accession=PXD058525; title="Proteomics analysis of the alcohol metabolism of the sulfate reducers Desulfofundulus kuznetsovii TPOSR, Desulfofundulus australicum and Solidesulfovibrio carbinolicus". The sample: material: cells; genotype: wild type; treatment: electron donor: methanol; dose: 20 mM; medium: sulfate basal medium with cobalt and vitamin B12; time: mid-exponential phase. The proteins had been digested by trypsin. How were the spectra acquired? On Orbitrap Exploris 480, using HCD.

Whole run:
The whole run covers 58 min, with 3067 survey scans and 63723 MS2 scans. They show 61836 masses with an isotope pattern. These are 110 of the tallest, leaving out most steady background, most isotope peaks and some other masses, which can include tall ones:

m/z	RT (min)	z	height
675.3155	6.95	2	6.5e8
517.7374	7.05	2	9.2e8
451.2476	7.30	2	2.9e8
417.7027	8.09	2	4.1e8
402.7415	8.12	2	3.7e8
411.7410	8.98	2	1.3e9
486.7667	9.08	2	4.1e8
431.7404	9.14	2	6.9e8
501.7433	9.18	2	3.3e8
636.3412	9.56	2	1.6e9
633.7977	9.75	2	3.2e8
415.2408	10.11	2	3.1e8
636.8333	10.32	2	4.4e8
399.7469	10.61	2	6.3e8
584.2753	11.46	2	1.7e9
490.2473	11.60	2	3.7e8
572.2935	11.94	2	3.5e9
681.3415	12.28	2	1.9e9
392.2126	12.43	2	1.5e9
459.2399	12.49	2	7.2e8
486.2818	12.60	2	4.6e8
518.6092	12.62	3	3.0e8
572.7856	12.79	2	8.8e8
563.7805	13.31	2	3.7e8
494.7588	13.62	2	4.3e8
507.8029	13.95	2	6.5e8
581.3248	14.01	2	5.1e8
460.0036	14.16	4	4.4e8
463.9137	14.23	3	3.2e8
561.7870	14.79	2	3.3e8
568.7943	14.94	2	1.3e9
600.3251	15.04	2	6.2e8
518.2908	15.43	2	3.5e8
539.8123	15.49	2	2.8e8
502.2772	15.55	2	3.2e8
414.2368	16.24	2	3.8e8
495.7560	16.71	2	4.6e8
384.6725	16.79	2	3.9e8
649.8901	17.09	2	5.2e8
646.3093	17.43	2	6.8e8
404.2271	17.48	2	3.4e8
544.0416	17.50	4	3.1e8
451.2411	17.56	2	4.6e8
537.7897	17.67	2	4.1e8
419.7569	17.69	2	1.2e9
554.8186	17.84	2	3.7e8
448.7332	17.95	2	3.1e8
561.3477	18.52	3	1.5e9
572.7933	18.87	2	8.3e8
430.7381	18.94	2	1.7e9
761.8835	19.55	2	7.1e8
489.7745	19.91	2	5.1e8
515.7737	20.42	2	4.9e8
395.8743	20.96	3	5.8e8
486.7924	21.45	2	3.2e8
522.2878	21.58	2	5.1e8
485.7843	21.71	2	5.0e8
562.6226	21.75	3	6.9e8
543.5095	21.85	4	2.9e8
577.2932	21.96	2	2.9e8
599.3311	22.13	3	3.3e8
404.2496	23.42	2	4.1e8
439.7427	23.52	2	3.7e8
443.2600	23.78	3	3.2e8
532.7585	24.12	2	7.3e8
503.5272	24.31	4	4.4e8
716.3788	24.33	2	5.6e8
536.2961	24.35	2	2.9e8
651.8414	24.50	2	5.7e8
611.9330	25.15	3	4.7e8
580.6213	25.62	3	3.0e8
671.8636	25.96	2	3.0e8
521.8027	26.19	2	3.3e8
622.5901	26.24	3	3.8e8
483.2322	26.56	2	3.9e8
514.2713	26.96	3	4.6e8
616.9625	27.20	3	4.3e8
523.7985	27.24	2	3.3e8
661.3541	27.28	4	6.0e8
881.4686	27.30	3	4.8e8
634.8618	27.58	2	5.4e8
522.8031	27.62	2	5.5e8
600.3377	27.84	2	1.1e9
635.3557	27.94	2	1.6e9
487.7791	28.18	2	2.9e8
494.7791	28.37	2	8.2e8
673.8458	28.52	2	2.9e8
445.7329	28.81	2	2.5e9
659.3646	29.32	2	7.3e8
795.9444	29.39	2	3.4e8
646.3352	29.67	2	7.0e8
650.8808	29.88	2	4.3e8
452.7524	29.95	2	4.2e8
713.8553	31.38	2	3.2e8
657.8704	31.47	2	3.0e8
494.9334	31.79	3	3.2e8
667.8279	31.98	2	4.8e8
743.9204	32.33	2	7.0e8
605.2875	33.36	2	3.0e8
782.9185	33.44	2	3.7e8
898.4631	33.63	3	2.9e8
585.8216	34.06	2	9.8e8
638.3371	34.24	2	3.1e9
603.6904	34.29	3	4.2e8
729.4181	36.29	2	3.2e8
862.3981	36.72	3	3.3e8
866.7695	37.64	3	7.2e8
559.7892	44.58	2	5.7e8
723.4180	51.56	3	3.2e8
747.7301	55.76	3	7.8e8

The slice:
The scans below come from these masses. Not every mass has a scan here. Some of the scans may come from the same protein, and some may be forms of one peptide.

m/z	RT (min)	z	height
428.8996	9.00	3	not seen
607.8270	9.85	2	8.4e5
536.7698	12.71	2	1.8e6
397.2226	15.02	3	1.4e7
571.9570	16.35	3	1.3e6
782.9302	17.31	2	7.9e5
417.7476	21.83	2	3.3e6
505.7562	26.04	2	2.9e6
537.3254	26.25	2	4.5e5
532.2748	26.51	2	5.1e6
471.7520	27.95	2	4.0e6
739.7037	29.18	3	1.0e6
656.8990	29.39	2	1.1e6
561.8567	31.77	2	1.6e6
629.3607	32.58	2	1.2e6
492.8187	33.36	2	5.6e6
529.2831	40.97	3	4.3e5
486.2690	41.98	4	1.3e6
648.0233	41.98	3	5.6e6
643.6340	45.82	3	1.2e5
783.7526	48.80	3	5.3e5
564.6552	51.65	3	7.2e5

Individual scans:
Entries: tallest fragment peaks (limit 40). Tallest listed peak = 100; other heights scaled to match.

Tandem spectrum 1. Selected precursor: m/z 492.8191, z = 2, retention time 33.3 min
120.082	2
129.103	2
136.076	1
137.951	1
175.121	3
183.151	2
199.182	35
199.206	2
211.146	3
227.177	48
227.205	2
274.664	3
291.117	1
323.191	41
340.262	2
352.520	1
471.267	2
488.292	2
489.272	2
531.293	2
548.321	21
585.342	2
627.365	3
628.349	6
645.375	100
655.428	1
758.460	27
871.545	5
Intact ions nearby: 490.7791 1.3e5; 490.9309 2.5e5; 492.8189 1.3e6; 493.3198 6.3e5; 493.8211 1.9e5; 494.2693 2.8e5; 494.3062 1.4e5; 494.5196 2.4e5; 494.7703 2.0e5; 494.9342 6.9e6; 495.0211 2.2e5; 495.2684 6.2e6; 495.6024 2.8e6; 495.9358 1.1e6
Peaks accounted for:
175.121 y1
548.321 y4
274.664 y4²⁺
645.375 y5
323.191 y5²⁺
758.460 y6
871.545 y7
227.177 b2
340.262 b3
531.293 y4-NH3
628.349 y5-NH3
199.182 a2
183.151 IP-CO internal
211.146 IP internal
471.267 IPPY internal
136.076 imm(Y)
Suggested sequence: ILIPPYLR (99%)

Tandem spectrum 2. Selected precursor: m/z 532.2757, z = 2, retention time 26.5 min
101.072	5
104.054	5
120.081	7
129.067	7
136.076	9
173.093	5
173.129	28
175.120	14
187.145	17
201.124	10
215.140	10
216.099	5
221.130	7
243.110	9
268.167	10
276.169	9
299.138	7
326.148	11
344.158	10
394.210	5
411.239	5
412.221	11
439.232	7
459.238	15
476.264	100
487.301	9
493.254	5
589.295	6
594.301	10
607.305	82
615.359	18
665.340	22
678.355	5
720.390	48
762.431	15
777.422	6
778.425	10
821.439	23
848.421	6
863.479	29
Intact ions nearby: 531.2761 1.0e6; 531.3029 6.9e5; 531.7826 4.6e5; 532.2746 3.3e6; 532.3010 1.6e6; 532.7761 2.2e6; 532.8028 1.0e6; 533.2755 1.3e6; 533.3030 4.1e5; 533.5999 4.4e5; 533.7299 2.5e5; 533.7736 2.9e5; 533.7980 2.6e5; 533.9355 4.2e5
Peaks accounted for:
175.120 y1
476.264 y4
607.305 y5
720.390 y6
821.439 y7
129.067 b2
243.110 b3
344.158 b4
459.238 y4-NH3
326.148 b4-H2O
439.232 b5-H2O
101.072 a2
187.145 TL-CO internal
215.140 TL internal
216.099 NT internal
104.054 imm(M)
120.081 imm(F)
Suggested sequence: AGNTLMPGFR (99%)
Likely co-fragmented peptide: ATLIATGGFGR, 2+, precursor 532.30. Ions: b2 173.093, y5 493.254, y6 594.301, y7 665.340, y8 778.425

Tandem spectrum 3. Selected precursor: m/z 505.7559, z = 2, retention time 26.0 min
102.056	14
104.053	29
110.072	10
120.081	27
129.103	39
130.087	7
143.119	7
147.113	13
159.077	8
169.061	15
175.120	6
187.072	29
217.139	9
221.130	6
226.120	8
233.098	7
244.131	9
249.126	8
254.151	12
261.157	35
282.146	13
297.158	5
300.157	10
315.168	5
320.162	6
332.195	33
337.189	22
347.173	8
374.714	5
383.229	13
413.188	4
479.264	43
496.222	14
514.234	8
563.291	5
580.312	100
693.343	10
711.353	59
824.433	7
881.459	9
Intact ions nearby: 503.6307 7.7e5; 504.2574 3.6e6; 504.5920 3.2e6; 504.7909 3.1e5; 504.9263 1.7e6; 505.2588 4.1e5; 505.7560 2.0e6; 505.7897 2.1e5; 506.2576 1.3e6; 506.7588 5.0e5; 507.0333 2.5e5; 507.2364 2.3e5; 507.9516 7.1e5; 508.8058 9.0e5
Peaks accounted for:
147.113 y1
261.157 y2
332.195 y3
479.264 y4
580.312 y5
711.353 y6
824.433 y7
881.459 y8
187.072 b2
300.157 b3
129.103 y1-H2O
130.087 y1-NH3
244.131 y2-NH3
315.168 y3-NH3
563.291 y5-NH3
693.343 y6-H2O
347.173 y6-H2O²⁺
169.061 b2-H2O
282.146 b3-H2O
413.188 b4-H2O
514.234 b5-H2O
102.056 a1
159.077 a2
221.130 TF-CO internal
233.098 MT internal
249.126 TF internal
320.162 TFA internal
104.053 imm(M)
120.081 imm(F)
Suggested sequence: EGLMTFANK (99%)

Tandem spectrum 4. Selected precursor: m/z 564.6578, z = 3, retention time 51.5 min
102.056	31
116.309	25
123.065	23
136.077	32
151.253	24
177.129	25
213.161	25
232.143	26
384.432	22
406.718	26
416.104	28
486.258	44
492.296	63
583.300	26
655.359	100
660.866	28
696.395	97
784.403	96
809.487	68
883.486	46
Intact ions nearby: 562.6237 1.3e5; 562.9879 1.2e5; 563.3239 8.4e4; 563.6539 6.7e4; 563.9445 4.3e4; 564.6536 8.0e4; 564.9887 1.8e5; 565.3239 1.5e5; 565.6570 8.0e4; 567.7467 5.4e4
Peaks accounted for:
232.143 y2
492.296 y4
655.359 y5
784.403 y6
486.258 b4
696.395 b6
809.487 b7
213.161 LV internal
102.056 imm(E)
136.077 imm(Y)
Suggested sequence: KEDIPLLVEYFLGR (90%)

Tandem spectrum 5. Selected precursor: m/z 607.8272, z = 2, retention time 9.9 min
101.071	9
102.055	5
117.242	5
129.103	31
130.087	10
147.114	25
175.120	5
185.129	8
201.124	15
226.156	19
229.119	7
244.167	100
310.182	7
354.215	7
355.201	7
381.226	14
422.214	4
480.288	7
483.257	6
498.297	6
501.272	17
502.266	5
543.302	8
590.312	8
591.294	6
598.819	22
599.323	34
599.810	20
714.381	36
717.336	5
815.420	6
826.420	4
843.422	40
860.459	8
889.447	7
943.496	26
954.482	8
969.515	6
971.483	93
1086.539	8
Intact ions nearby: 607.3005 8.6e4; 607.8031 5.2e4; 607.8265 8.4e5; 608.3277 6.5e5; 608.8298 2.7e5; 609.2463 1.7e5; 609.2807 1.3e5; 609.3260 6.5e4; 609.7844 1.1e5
Peaks accounted for:
147.114 y1
244.167 y2
501.272 y4
717.336 y6
543.302 y9²⁺
229.119 b2
498.297 b4
714.381 b6
843.422 b7
422.214 b7²⁺
971.483 b8
129.103 y1-H2O
130.087 y1-NH3
226.156 y2-H2O
354.215 y3-H2O
355.201 y3-NH3
483.257 y4-H2O
969.515 y8-NH3
480.288 b4-H2O
102.055 a1
201.124 a2
598.819 precursor-H2O²⁺
101.071 imm(Q)
Suggested sequence: EVIRTDEQPK (99%)

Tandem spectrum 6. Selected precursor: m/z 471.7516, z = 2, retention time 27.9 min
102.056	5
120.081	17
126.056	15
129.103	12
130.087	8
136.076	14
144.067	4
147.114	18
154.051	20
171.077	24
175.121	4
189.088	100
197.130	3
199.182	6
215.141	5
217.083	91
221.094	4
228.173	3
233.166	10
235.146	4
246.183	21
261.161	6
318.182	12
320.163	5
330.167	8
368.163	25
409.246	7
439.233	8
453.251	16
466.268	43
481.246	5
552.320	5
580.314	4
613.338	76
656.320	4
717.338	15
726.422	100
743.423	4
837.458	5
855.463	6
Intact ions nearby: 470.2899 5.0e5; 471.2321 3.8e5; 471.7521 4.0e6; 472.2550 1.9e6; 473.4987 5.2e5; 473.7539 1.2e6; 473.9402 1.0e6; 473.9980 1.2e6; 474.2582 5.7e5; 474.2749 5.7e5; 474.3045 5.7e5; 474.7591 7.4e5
Peaks accounted for:
147.114 y1
246.183 y2
409.246 y3
466.268 y4
613.338 y5
726.422 y6
855.463 y7
217.083 b2
330.167 b3
129.103 y1-H2O
130.087 y1-NH3
228.173 y2-H2O
837.458 y7-H2O
189.088 a2
221.094 GY internal
233.166 LF-CO internal
261.161 LF internal
318.182 LFG internal
320.163 GYV internal
368.163 FGY internal
481.246 LFGY internal
102.056 imm(E)
120.081 imm(F)
136.076 imm(Y)
Suggested sequence: SELFGYVK (99%)

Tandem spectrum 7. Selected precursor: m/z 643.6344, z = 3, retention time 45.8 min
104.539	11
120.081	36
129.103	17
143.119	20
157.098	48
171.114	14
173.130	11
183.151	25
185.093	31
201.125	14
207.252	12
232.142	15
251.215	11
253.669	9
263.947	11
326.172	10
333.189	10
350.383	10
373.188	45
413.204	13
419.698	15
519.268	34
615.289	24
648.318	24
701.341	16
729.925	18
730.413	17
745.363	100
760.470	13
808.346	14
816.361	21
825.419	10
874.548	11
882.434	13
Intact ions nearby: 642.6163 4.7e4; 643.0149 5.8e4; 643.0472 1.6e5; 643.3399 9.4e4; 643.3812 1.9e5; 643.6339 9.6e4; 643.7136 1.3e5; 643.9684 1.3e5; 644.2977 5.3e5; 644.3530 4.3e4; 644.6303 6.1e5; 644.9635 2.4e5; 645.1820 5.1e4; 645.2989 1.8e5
Peaks accounted for: no ion series assigned
Suggested sequence: no reliable match

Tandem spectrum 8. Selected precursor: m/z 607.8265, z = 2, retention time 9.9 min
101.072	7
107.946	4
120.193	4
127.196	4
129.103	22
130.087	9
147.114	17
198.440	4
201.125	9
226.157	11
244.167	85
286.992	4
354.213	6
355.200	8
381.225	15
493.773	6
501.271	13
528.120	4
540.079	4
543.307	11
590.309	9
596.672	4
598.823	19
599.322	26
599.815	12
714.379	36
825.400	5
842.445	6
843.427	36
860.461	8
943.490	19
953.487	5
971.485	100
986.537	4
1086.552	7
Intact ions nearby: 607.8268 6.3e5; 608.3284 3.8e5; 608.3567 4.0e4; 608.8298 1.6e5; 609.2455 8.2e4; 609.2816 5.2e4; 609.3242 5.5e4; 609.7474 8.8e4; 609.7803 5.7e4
Same precursor as scan 5 and at about the same time. Shared peaks include that scan's b6, b7, b8, y1, y2, y4 and y9²⁺.
Peaks accounted for:
147.114 y1
244.167 y2
501.271 y4
986.537 y8
493.773 y8²⁺
543.307 y9²⁺
714.379 b6
843.427 b7
971.485 b8
129.103 y1-H2O
130.087 y1-NH3
226.157 y2-H2O
355.200 y3-NH3
201.125 a2
943.490 a8
598.823 precursor-H2O²⁺
101.072 imm(Q)
599.322 precursor-H2O²⁺ 13C
Suggested sequence: EVIRTDEQPK (99%)

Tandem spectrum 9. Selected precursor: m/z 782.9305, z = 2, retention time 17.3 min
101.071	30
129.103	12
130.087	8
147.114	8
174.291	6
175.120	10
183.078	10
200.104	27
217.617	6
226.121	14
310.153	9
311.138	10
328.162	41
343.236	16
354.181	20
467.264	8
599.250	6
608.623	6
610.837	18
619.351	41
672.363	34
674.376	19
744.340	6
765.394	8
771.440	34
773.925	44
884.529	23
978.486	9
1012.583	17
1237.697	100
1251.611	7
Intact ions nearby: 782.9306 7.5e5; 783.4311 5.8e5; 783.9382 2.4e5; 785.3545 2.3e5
Peaks accounted for:
147.114 y1
343.236 y3
672.363 y7
771.440 y8
884.529 y9
1012.583 y10
1237.697 y12
619.351 y12²⁺
200.104 b2
328.162 b3
129.103 y1-H2O
130.087 y1-NH3
610.837 y12-NH3²⁺
674.376 y13-H2O²⁺
183.078 b2-NH3
310.153 b3-H2O
311.138 b3-NH3
101.071 a1
773.925 precursor-H2O²⁺
226.121 QP internal
354.181 QPQ internal
467.264 PQQI internal
Suggested sequence: QAQPQQIVGNSAPVK (99%)

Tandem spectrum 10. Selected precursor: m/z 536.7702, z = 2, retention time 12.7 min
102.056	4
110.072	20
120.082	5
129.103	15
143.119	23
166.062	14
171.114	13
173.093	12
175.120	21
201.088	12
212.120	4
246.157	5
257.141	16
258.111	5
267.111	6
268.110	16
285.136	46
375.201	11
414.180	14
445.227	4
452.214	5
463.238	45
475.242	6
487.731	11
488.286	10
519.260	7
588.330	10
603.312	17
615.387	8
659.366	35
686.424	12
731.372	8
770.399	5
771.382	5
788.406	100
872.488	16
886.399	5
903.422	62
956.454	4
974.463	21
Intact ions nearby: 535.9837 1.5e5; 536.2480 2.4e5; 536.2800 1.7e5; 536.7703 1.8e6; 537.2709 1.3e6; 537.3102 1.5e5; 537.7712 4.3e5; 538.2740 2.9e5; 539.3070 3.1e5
Peaks accounted for:
175.120 y1
475.242 y3
588.330 y4
659.366 y5
788.406 y6
463.238 y7²⁺
285.136 b2
414.180 b3
770.399 y6-H2O
771.382 y6-NH3
257.141 a2
173.093 EA-CO internal
201.088 EA internal
267.111 HE internal
102.056 imm(E)
110.072 imm(H)
120.082 imm(F)
Suggested sequence: FHEALYHR (99%)

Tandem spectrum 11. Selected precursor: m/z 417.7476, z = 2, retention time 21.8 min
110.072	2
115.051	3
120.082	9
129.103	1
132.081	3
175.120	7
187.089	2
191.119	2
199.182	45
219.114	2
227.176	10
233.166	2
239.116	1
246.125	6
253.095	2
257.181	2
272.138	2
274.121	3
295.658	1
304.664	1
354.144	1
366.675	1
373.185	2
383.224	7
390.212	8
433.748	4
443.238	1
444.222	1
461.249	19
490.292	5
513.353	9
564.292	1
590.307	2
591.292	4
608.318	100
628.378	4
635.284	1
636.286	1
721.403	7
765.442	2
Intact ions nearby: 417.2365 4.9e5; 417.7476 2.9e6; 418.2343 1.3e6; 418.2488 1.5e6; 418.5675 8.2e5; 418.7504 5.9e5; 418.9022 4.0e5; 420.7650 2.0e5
Peaks accounted for:
175.120 y1
390.212 y3
461.249 y4
608.318 y5
304.664 y5²⁺
721.403 y6
227.176 b2
272.138 y2-NH3
373.185 y3-NH3
443.238 y4-H2O
444.222 y4-NH3
590.307 y5-H2O
591.292 y5-NH3
295.658 y5-H2O²⁺
199.182 a2
191.119 FA-CO internal
219.114 FA internal
120.082 imm(F)
Suggested sequence: LIFATNR (99%)

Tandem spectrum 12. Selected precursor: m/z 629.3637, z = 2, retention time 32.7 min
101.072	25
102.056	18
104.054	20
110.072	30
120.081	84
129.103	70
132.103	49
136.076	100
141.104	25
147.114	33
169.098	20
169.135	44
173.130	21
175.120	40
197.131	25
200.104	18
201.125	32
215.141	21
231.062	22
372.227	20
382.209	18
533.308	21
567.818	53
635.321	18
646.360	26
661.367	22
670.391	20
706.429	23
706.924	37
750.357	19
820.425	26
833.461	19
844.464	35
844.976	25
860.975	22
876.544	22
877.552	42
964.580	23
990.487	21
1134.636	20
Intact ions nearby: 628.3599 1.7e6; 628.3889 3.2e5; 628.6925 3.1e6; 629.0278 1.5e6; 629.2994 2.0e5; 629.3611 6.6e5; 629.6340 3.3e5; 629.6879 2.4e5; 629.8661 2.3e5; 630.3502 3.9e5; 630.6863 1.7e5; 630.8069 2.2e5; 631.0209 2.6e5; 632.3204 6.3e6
Peaks accounted for: no ion series assigned
Suggested sequence: not identified

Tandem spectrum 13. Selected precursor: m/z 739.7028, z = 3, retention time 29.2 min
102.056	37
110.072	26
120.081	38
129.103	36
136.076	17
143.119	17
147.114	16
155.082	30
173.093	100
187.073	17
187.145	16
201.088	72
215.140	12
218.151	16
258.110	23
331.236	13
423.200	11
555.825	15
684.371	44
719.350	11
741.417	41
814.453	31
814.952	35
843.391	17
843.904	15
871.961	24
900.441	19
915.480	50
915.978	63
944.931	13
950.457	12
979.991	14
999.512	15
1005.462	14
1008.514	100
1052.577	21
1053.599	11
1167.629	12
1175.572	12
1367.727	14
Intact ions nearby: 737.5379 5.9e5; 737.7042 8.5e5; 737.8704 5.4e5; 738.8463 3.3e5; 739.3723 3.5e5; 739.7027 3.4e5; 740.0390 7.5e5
Peaks accounted for:
147.114 y1
218.151 y2
331.236 y3
1052.577 y9
1167.629 y10
1367.727 y12
684.371 y12²⁺
814.453 y14²⁺
871.961 y15²⁺
915.480 y16²⁺
979.991 y17²⁺
1008.514 y18²⁺
201.088 b2
258.110 b3
129.103 y1-H2O
999.512 y18-H2O²⁺
173.093 a2
187.073 EG internal
102.056 imm(E)
110.072 imm(H)
120.081 imm(F)
814.952 y14²⁺ 13C
915.978 y16²⁺ 13C
Suggested sequence: AEGESDFLSLDAVEREHIAK selected as M+1 (99%)

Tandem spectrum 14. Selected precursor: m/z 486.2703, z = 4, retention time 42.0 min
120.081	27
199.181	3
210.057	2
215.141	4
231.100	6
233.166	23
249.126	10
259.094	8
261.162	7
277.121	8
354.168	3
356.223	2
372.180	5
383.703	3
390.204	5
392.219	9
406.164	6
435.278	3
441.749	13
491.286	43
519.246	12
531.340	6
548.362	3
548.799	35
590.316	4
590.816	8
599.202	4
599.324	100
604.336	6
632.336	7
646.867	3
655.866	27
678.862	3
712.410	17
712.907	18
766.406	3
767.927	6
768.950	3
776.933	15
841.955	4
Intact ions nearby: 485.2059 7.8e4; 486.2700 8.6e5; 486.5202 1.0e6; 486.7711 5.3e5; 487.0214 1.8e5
Peaks accounted for:
531.340 y4
392.219 y6²⁺
441.749 y7²⁺
491.286 y8²⁺
548.799 y9²⁺
599.324 y10²⁺
655.866 y11²⁺
712.410 y12²⁺
776.933 y13²⁺
261.162 b2
390.204 b3
519.246 b4
632.336 b5
766.406 y6-NH3
383.703 y6-NH3²⁺
590.316 y10-H2O²⁺
590.816 y10-NH3²⁺
646.867 y11-H2O²⁺
767.927 y13-H2O²⁺
233.166 a2
604.336 a5
215.141 IT internal
231.100 EE-CO internal
249.126 FE-CO internal
259.094 EE internal
277.121 FE internal
354.168 EEL-H2O internal
356.223 ELI internal
372.180 EEL internal
406.164 FEE internal
120.081 imm(F)
712.907 y12²⁺ 13C
Suggested sequence: LFEELITDVVHDRLSR (99%)

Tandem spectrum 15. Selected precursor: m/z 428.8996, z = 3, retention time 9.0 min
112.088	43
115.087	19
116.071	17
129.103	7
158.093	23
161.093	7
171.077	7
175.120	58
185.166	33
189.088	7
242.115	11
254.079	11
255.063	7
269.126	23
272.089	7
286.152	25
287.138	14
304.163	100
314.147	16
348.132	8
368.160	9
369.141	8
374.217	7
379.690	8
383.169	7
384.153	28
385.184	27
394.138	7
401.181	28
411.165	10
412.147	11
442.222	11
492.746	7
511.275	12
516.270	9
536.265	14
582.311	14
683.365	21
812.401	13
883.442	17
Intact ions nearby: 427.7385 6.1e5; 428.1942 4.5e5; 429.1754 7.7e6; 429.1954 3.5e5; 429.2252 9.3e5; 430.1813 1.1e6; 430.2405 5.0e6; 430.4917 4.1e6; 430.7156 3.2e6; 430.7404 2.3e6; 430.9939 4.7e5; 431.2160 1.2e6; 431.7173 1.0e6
Peaks accounted for:
175.120 y1
374.217 y3
511.275 y4
582.311 y5
683.365 y6
812.401 y7
883.442 y8
442.222 y8²⁺
492.746 y9²⁺
536.265 y10²⁺
158.093 y1-NH3
185.166 a2
112.088 imm(R-NH3)
Suggested sequence: LVSTAETAHQAR selected as M+1 (99%)

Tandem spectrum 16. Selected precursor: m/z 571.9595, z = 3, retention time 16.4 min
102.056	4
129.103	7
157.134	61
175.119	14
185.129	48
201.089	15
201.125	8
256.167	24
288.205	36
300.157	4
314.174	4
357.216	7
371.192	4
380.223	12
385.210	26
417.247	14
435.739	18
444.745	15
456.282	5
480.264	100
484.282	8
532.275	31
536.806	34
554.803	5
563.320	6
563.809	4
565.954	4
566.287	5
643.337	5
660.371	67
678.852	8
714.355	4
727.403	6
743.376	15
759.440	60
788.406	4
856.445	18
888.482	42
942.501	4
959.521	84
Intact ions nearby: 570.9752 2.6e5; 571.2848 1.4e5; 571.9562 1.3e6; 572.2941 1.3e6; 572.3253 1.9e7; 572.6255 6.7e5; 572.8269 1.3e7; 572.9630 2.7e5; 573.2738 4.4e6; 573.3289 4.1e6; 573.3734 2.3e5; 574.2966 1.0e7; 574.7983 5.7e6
Peaks accounted for:
175.119 y1
788.406 y6
643.337 y10²⁺
678.852 y11²⁺
743.376 y12²⁺
102.056 a1
201.125 a2
565.954 precursor-H2O³⁺
566.287 precursor-NH3³⁺
Suggested sequence: EVEAGRFHEALYHR (75%)
Likely co-fragmented peptide: ALAEVKDEIR, 2+, precursor 572.32. Ions: b2 185.129, b3 256.167, y2 288.205, b4 385.210, y3 417.247, b5 484.282, y4 532.275, y5 660.371, b7 727.403, y6 759.440, b8 856.445, y7 888.482, y8 959.521

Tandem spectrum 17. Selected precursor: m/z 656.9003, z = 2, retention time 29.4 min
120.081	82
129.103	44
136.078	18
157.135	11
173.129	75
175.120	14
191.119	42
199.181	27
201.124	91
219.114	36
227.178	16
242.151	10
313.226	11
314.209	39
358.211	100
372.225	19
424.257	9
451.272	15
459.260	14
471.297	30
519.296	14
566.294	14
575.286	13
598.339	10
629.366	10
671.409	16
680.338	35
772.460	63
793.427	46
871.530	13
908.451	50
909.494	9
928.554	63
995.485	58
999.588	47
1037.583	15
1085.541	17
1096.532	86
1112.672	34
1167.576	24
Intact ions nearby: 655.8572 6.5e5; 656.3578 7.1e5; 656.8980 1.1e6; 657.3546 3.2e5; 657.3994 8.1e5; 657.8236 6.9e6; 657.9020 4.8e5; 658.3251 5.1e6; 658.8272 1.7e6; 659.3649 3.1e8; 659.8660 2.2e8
Peaks accounted for:
358.211 y4
471.297 y5
671.409 y7
772.460 y8
871.530 y9
928.554 y10
999.588 y11
1112.672 y12
201.124 b2
314.209 b3
129.103 y1-H2O
424.257 b5-H2O
173.129 a2
242.151 LAG internal
Suggested sequence: TVLAGVTTVLPGGK (99%)
Likely co-fragmented peptide: FATSDLNDLYR, 2+, precursor 657.82. Ions: y1 175.120, b2 219.114, y3 451.272, y4 566.294, y5 680.338, y6 793.427, y7 908.451, y8 995.485, y9 1096.532, y10 1167.576

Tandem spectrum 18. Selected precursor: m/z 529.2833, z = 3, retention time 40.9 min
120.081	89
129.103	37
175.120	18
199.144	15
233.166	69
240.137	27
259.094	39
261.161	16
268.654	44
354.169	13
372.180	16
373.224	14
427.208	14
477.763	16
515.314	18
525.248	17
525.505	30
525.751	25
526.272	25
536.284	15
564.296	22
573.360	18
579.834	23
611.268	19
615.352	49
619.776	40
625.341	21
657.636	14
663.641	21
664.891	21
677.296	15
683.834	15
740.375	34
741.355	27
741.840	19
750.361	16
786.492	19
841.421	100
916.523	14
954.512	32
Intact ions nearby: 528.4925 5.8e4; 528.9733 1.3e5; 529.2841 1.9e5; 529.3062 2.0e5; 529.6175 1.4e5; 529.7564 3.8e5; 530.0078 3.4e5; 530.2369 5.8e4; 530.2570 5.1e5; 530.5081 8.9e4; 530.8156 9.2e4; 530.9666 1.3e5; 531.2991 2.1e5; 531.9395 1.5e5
Relative to scan 14, this peptide measures about 356.22 Da lighter. Recurring here: scan 14's b2. Shifted by that mass, divided by the ion's charge: scan 14's y4 to 175.120 (y1 here), y11²⁺ to 477.763 (y8²⁺ here).
Peaks accounted for:
175.120 y1
427.208 y3
526.272 y4
625.341 y5
740.375 y6
841.421 y7
954.512 y8
477.763 y8²⁺
261.161 b2
233.166 a2
354.169 EEL-H2O internal
372.180 EEL internal
120.081 imm(F)
Suggested sequence: LFEELITDVVHDR (99%)

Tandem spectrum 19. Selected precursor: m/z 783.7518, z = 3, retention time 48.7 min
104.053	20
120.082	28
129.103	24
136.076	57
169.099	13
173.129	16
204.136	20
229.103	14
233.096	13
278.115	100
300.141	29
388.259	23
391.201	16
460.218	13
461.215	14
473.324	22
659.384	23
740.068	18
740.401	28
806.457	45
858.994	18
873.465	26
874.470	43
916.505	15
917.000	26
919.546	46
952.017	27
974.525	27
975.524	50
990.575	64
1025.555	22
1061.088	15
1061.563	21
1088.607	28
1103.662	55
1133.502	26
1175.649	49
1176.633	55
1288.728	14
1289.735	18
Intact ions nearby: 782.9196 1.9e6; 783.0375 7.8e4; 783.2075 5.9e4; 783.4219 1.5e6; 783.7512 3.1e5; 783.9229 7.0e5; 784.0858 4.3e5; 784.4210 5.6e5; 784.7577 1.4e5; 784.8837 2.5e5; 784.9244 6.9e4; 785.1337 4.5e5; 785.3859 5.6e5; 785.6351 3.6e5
Peaks accounted for:
473.324 y4
659.384 y6
806.457 y7
919.546 y8
990.575 y9
1103.662 y10
858.994 y16²⁺
916.505 y17²⁺
952.017 y18²⁺
1025.555 y19²⁺
1061.088 y20²⁺
740.068 y21³⁺
229.103 b2
300.141 b3
1133.502 b11
104.053 imm(M)
120.082 imm(F)
740.401 y21³⁺ 13C
917.000 y17²⁺ 13C
Suggested sequence: MPAFADLSDGQIIALFADKGLR (99%)

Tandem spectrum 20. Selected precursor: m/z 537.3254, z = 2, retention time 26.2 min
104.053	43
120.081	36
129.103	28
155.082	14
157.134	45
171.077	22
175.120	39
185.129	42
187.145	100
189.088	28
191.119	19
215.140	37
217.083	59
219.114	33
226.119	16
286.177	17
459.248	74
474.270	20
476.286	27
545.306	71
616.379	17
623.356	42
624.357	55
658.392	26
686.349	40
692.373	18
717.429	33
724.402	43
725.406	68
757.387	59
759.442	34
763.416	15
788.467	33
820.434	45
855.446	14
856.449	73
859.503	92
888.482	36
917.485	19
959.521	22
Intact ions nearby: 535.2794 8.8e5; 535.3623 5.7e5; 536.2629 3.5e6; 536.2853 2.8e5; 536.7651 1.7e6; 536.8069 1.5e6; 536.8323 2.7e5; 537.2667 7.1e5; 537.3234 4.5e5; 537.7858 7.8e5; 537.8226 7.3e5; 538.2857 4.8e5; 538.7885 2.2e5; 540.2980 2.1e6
Peaks accounted for:
175.120 y1
616.379 y6
717.429 y7
788.467 y8
859.503 y9
215.140 b2
286.177 b3
187.145 a2
Suggested sequence: TLAATALGISR (99%)
Likely co-fragmented peptide: TDMTFTISR, 2+, precursor 536.26. Ions: b2 217.083, y4 476.286, y5 623.356, y6 724.402, y7 855.446

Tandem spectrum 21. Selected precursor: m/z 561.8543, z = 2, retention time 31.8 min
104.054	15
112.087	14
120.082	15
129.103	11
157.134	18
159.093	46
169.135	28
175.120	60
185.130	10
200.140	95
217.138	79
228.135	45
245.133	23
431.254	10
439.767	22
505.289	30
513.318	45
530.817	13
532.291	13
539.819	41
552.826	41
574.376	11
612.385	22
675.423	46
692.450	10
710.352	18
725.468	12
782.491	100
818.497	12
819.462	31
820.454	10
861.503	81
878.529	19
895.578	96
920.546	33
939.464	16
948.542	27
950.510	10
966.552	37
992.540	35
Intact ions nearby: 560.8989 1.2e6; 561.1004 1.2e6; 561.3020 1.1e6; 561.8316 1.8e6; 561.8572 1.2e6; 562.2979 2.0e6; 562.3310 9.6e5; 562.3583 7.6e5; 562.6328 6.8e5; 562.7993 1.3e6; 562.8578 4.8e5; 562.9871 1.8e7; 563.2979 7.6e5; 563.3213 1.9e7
Peaks accounted for:
175.120 y1
513.318 y4
612.385 y5
725.468 y6
782.491 y7
895.578 y8
228.135 b2
200.140 a2
112.087 imm(R-NH3)
Suggested sequence: NIIGLVPIQR (99%)

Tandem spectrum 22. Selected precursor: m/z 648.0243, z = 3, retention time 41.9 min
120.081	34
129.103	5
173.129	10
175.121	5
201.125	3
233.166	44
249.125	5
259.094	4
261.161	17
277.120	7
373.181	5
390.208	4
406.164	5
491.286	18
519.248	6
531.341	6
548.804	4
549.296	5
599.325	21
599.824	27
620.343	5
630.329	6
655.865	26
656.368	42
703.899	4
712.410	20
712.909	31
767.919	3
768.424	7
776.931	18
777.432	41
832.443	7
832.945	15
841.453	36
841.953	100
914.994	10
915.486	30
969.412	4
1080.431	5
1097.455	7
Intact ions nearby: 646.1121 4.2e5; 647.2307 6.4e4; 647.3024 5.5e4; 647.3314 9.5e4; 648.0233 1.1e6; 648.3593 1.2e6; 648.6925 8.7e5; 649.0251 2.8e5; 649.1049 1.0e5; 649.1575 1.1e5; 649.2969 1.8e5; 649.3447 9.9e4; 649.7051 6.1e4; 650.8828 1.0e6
Same neutral mass as scan 14, in a different charge state and at about the same time. Recurring here: that scan's b4, y4, y8²⁺, y9²⁺, y10²⁺, y11²⁺, y12²⁺ and y13²⁺.
Peaks accounted for:
175.121 y1
531.341 y4
491.286 y8²⁺
548.804 y9²⁺
599.325 y10²⁺
655.865 y11²⁺
712.410 y12²⁺
776.931 y13²⁺
841.453 y14²⁺
914.994 y15²⁺
261.161 b2
390.208 b3
519.248 b4
703.899 y12-NH3²⁺
767.919 y13-H2O²⁺
768.424 y13-NH3²⁺
832.945 y14-NH3²⁺
832.443 b14-NH3²⁺
233.166 a2
173.129 LS-CO internal
201.125 LS internal
249.125 FE-CO internal
259.094 EE internal
277.120 FE internal
406.164 FEE internal
120.081 imm(F)
599.824 y10²⁺ 13C
712.909 y12²⁺ 13C
Suggested sequence: LFEELITDVVHDRLSR (99%)

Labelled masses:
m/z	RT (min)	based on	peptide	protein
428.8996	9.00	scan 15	LVSTAETAHQAR selected as M+1	Sigma-54-dependent Fis family transcriptional regulator (A0A4P6HGH8)
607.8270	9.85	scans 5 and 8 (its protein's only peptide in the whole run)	EVIRTDEQPK	DNA-binding protein (A0A4P6HI45) (rests on one peptide)
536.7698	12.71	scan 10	FHEALYHR	Sigma-54-dependent Fis family transcriptional regulator (A0A4P6HGH8)
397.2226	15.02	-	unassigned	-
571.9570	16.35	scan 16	EVEAGRFHEALYHR (uncertain)	Sigma-54-dependent Fis family transcriptional regulator (A0A4P6HGH8), if the peptide is right
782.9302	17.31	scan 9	QAQPQQIVGNSAPVK	Sigma-54-dependent Fis family transcriptional regulator (A0A4P6HGH8)
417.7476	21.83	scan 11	LIFATNR	Sigma-54-dependent Fis family transcriptional regulator (A0A4P6HGH8)
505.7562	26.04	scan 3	EGLMTFANK	Sigma-54-dependent Fis family transcriptional regulator (A0A4P6HGH8)
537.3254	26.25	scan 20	TLAATALGISR	Sigma-54-dependent Fis family transcriptional regulator (A0A4P6HGH8)
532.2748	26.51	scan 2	AGNTLMPGFR	mraZ
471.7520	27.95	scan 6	SELFGYVK	Sigma-54-dependent Fis family transcriptional regulator (A0A4P6HGH8)
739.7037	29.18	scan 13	AEGESDFLSLDAVEREHIAK selected as M+1	Sigma-54-dependent Fis family transcriptional regulator (A0A4P6HGH8)
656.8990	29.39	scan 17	TVLAGVTTVLPGGK	ABC transporter ATP-binding protein (A0A4P6HFM8)
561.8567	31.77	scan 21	NIIGLVPIQR	ABC transporter ATP-binding protein (A0A4P6HFM8)
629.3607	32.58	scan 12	unassigned	-
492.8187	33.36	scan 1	ILIPPYLR	mraZ
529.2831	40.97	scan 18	LFEELITDVVHDR	Cyclic nucleotide-binding domain-containing protein (A0A4P6HHK9)
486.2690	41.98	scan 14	LFEELITDVVHDRLSR	Cyclic nucleotide-binding domain-containing protein (A0A4P6HHK9)
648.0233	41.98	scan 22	LFEELITDVVHDRLSR	Cyclic nucleotide-binding domain-containing protein (A0A4P6HHK9)
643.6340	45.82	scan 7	unassigned	-
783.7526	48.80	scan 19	MPAFADLSDGQIIALFADKGLR	Cyclic nucleotide-binding domain-containing protein (A0A4P6HHK9)
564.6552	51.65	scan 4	KEDIPLLVEYFLGR	Sigma-54-dependent Fis family transcriptional regulator (A0A4P6HGH8)

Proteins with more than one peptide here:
- Scans 1 and 2: 2 peptides of Transcriptional regulator MraZ (mraZ, A0A4P6HNF9, Solidesulfovibrio carbinolicus). These scans cover residues 62-71 and 92-99 of its 152 residues.
- Scans 3, 4, 6, 9, 10, 11, 13, 15 and 20: 9 peptides of Sigma-54-dependent Fis family transcriptional regulator (C3Y92_00805, A0A4P6HGH8, Solidesulfovibrio carbinolicus). These scans cover residues 30-41, 138-152, 211-218, 229-237, 280-286, 297-304, 319-332, 390-409 and 419-429 of its 442 residues. Scan 16 may belong here too.
- Scans 14, 18, 19 and 22: 3 peptides of Cyclic nucleotide-binding domain-containing protein (C3Y92_00690, A0A4P6HHK9, Solidesulfovibrio carbinolicus). These scans cover residues 19-40 and 132-147 of its 196 residues.
- Scans 17 and 21: 2 peptides of ABC transporter ATP-binding protein (C3Y92_00095, A0A4P6HFM8, Solidesulfovibrio carbinolicus). These scans cover residues 23-36 and 54-63 of its 275 residues.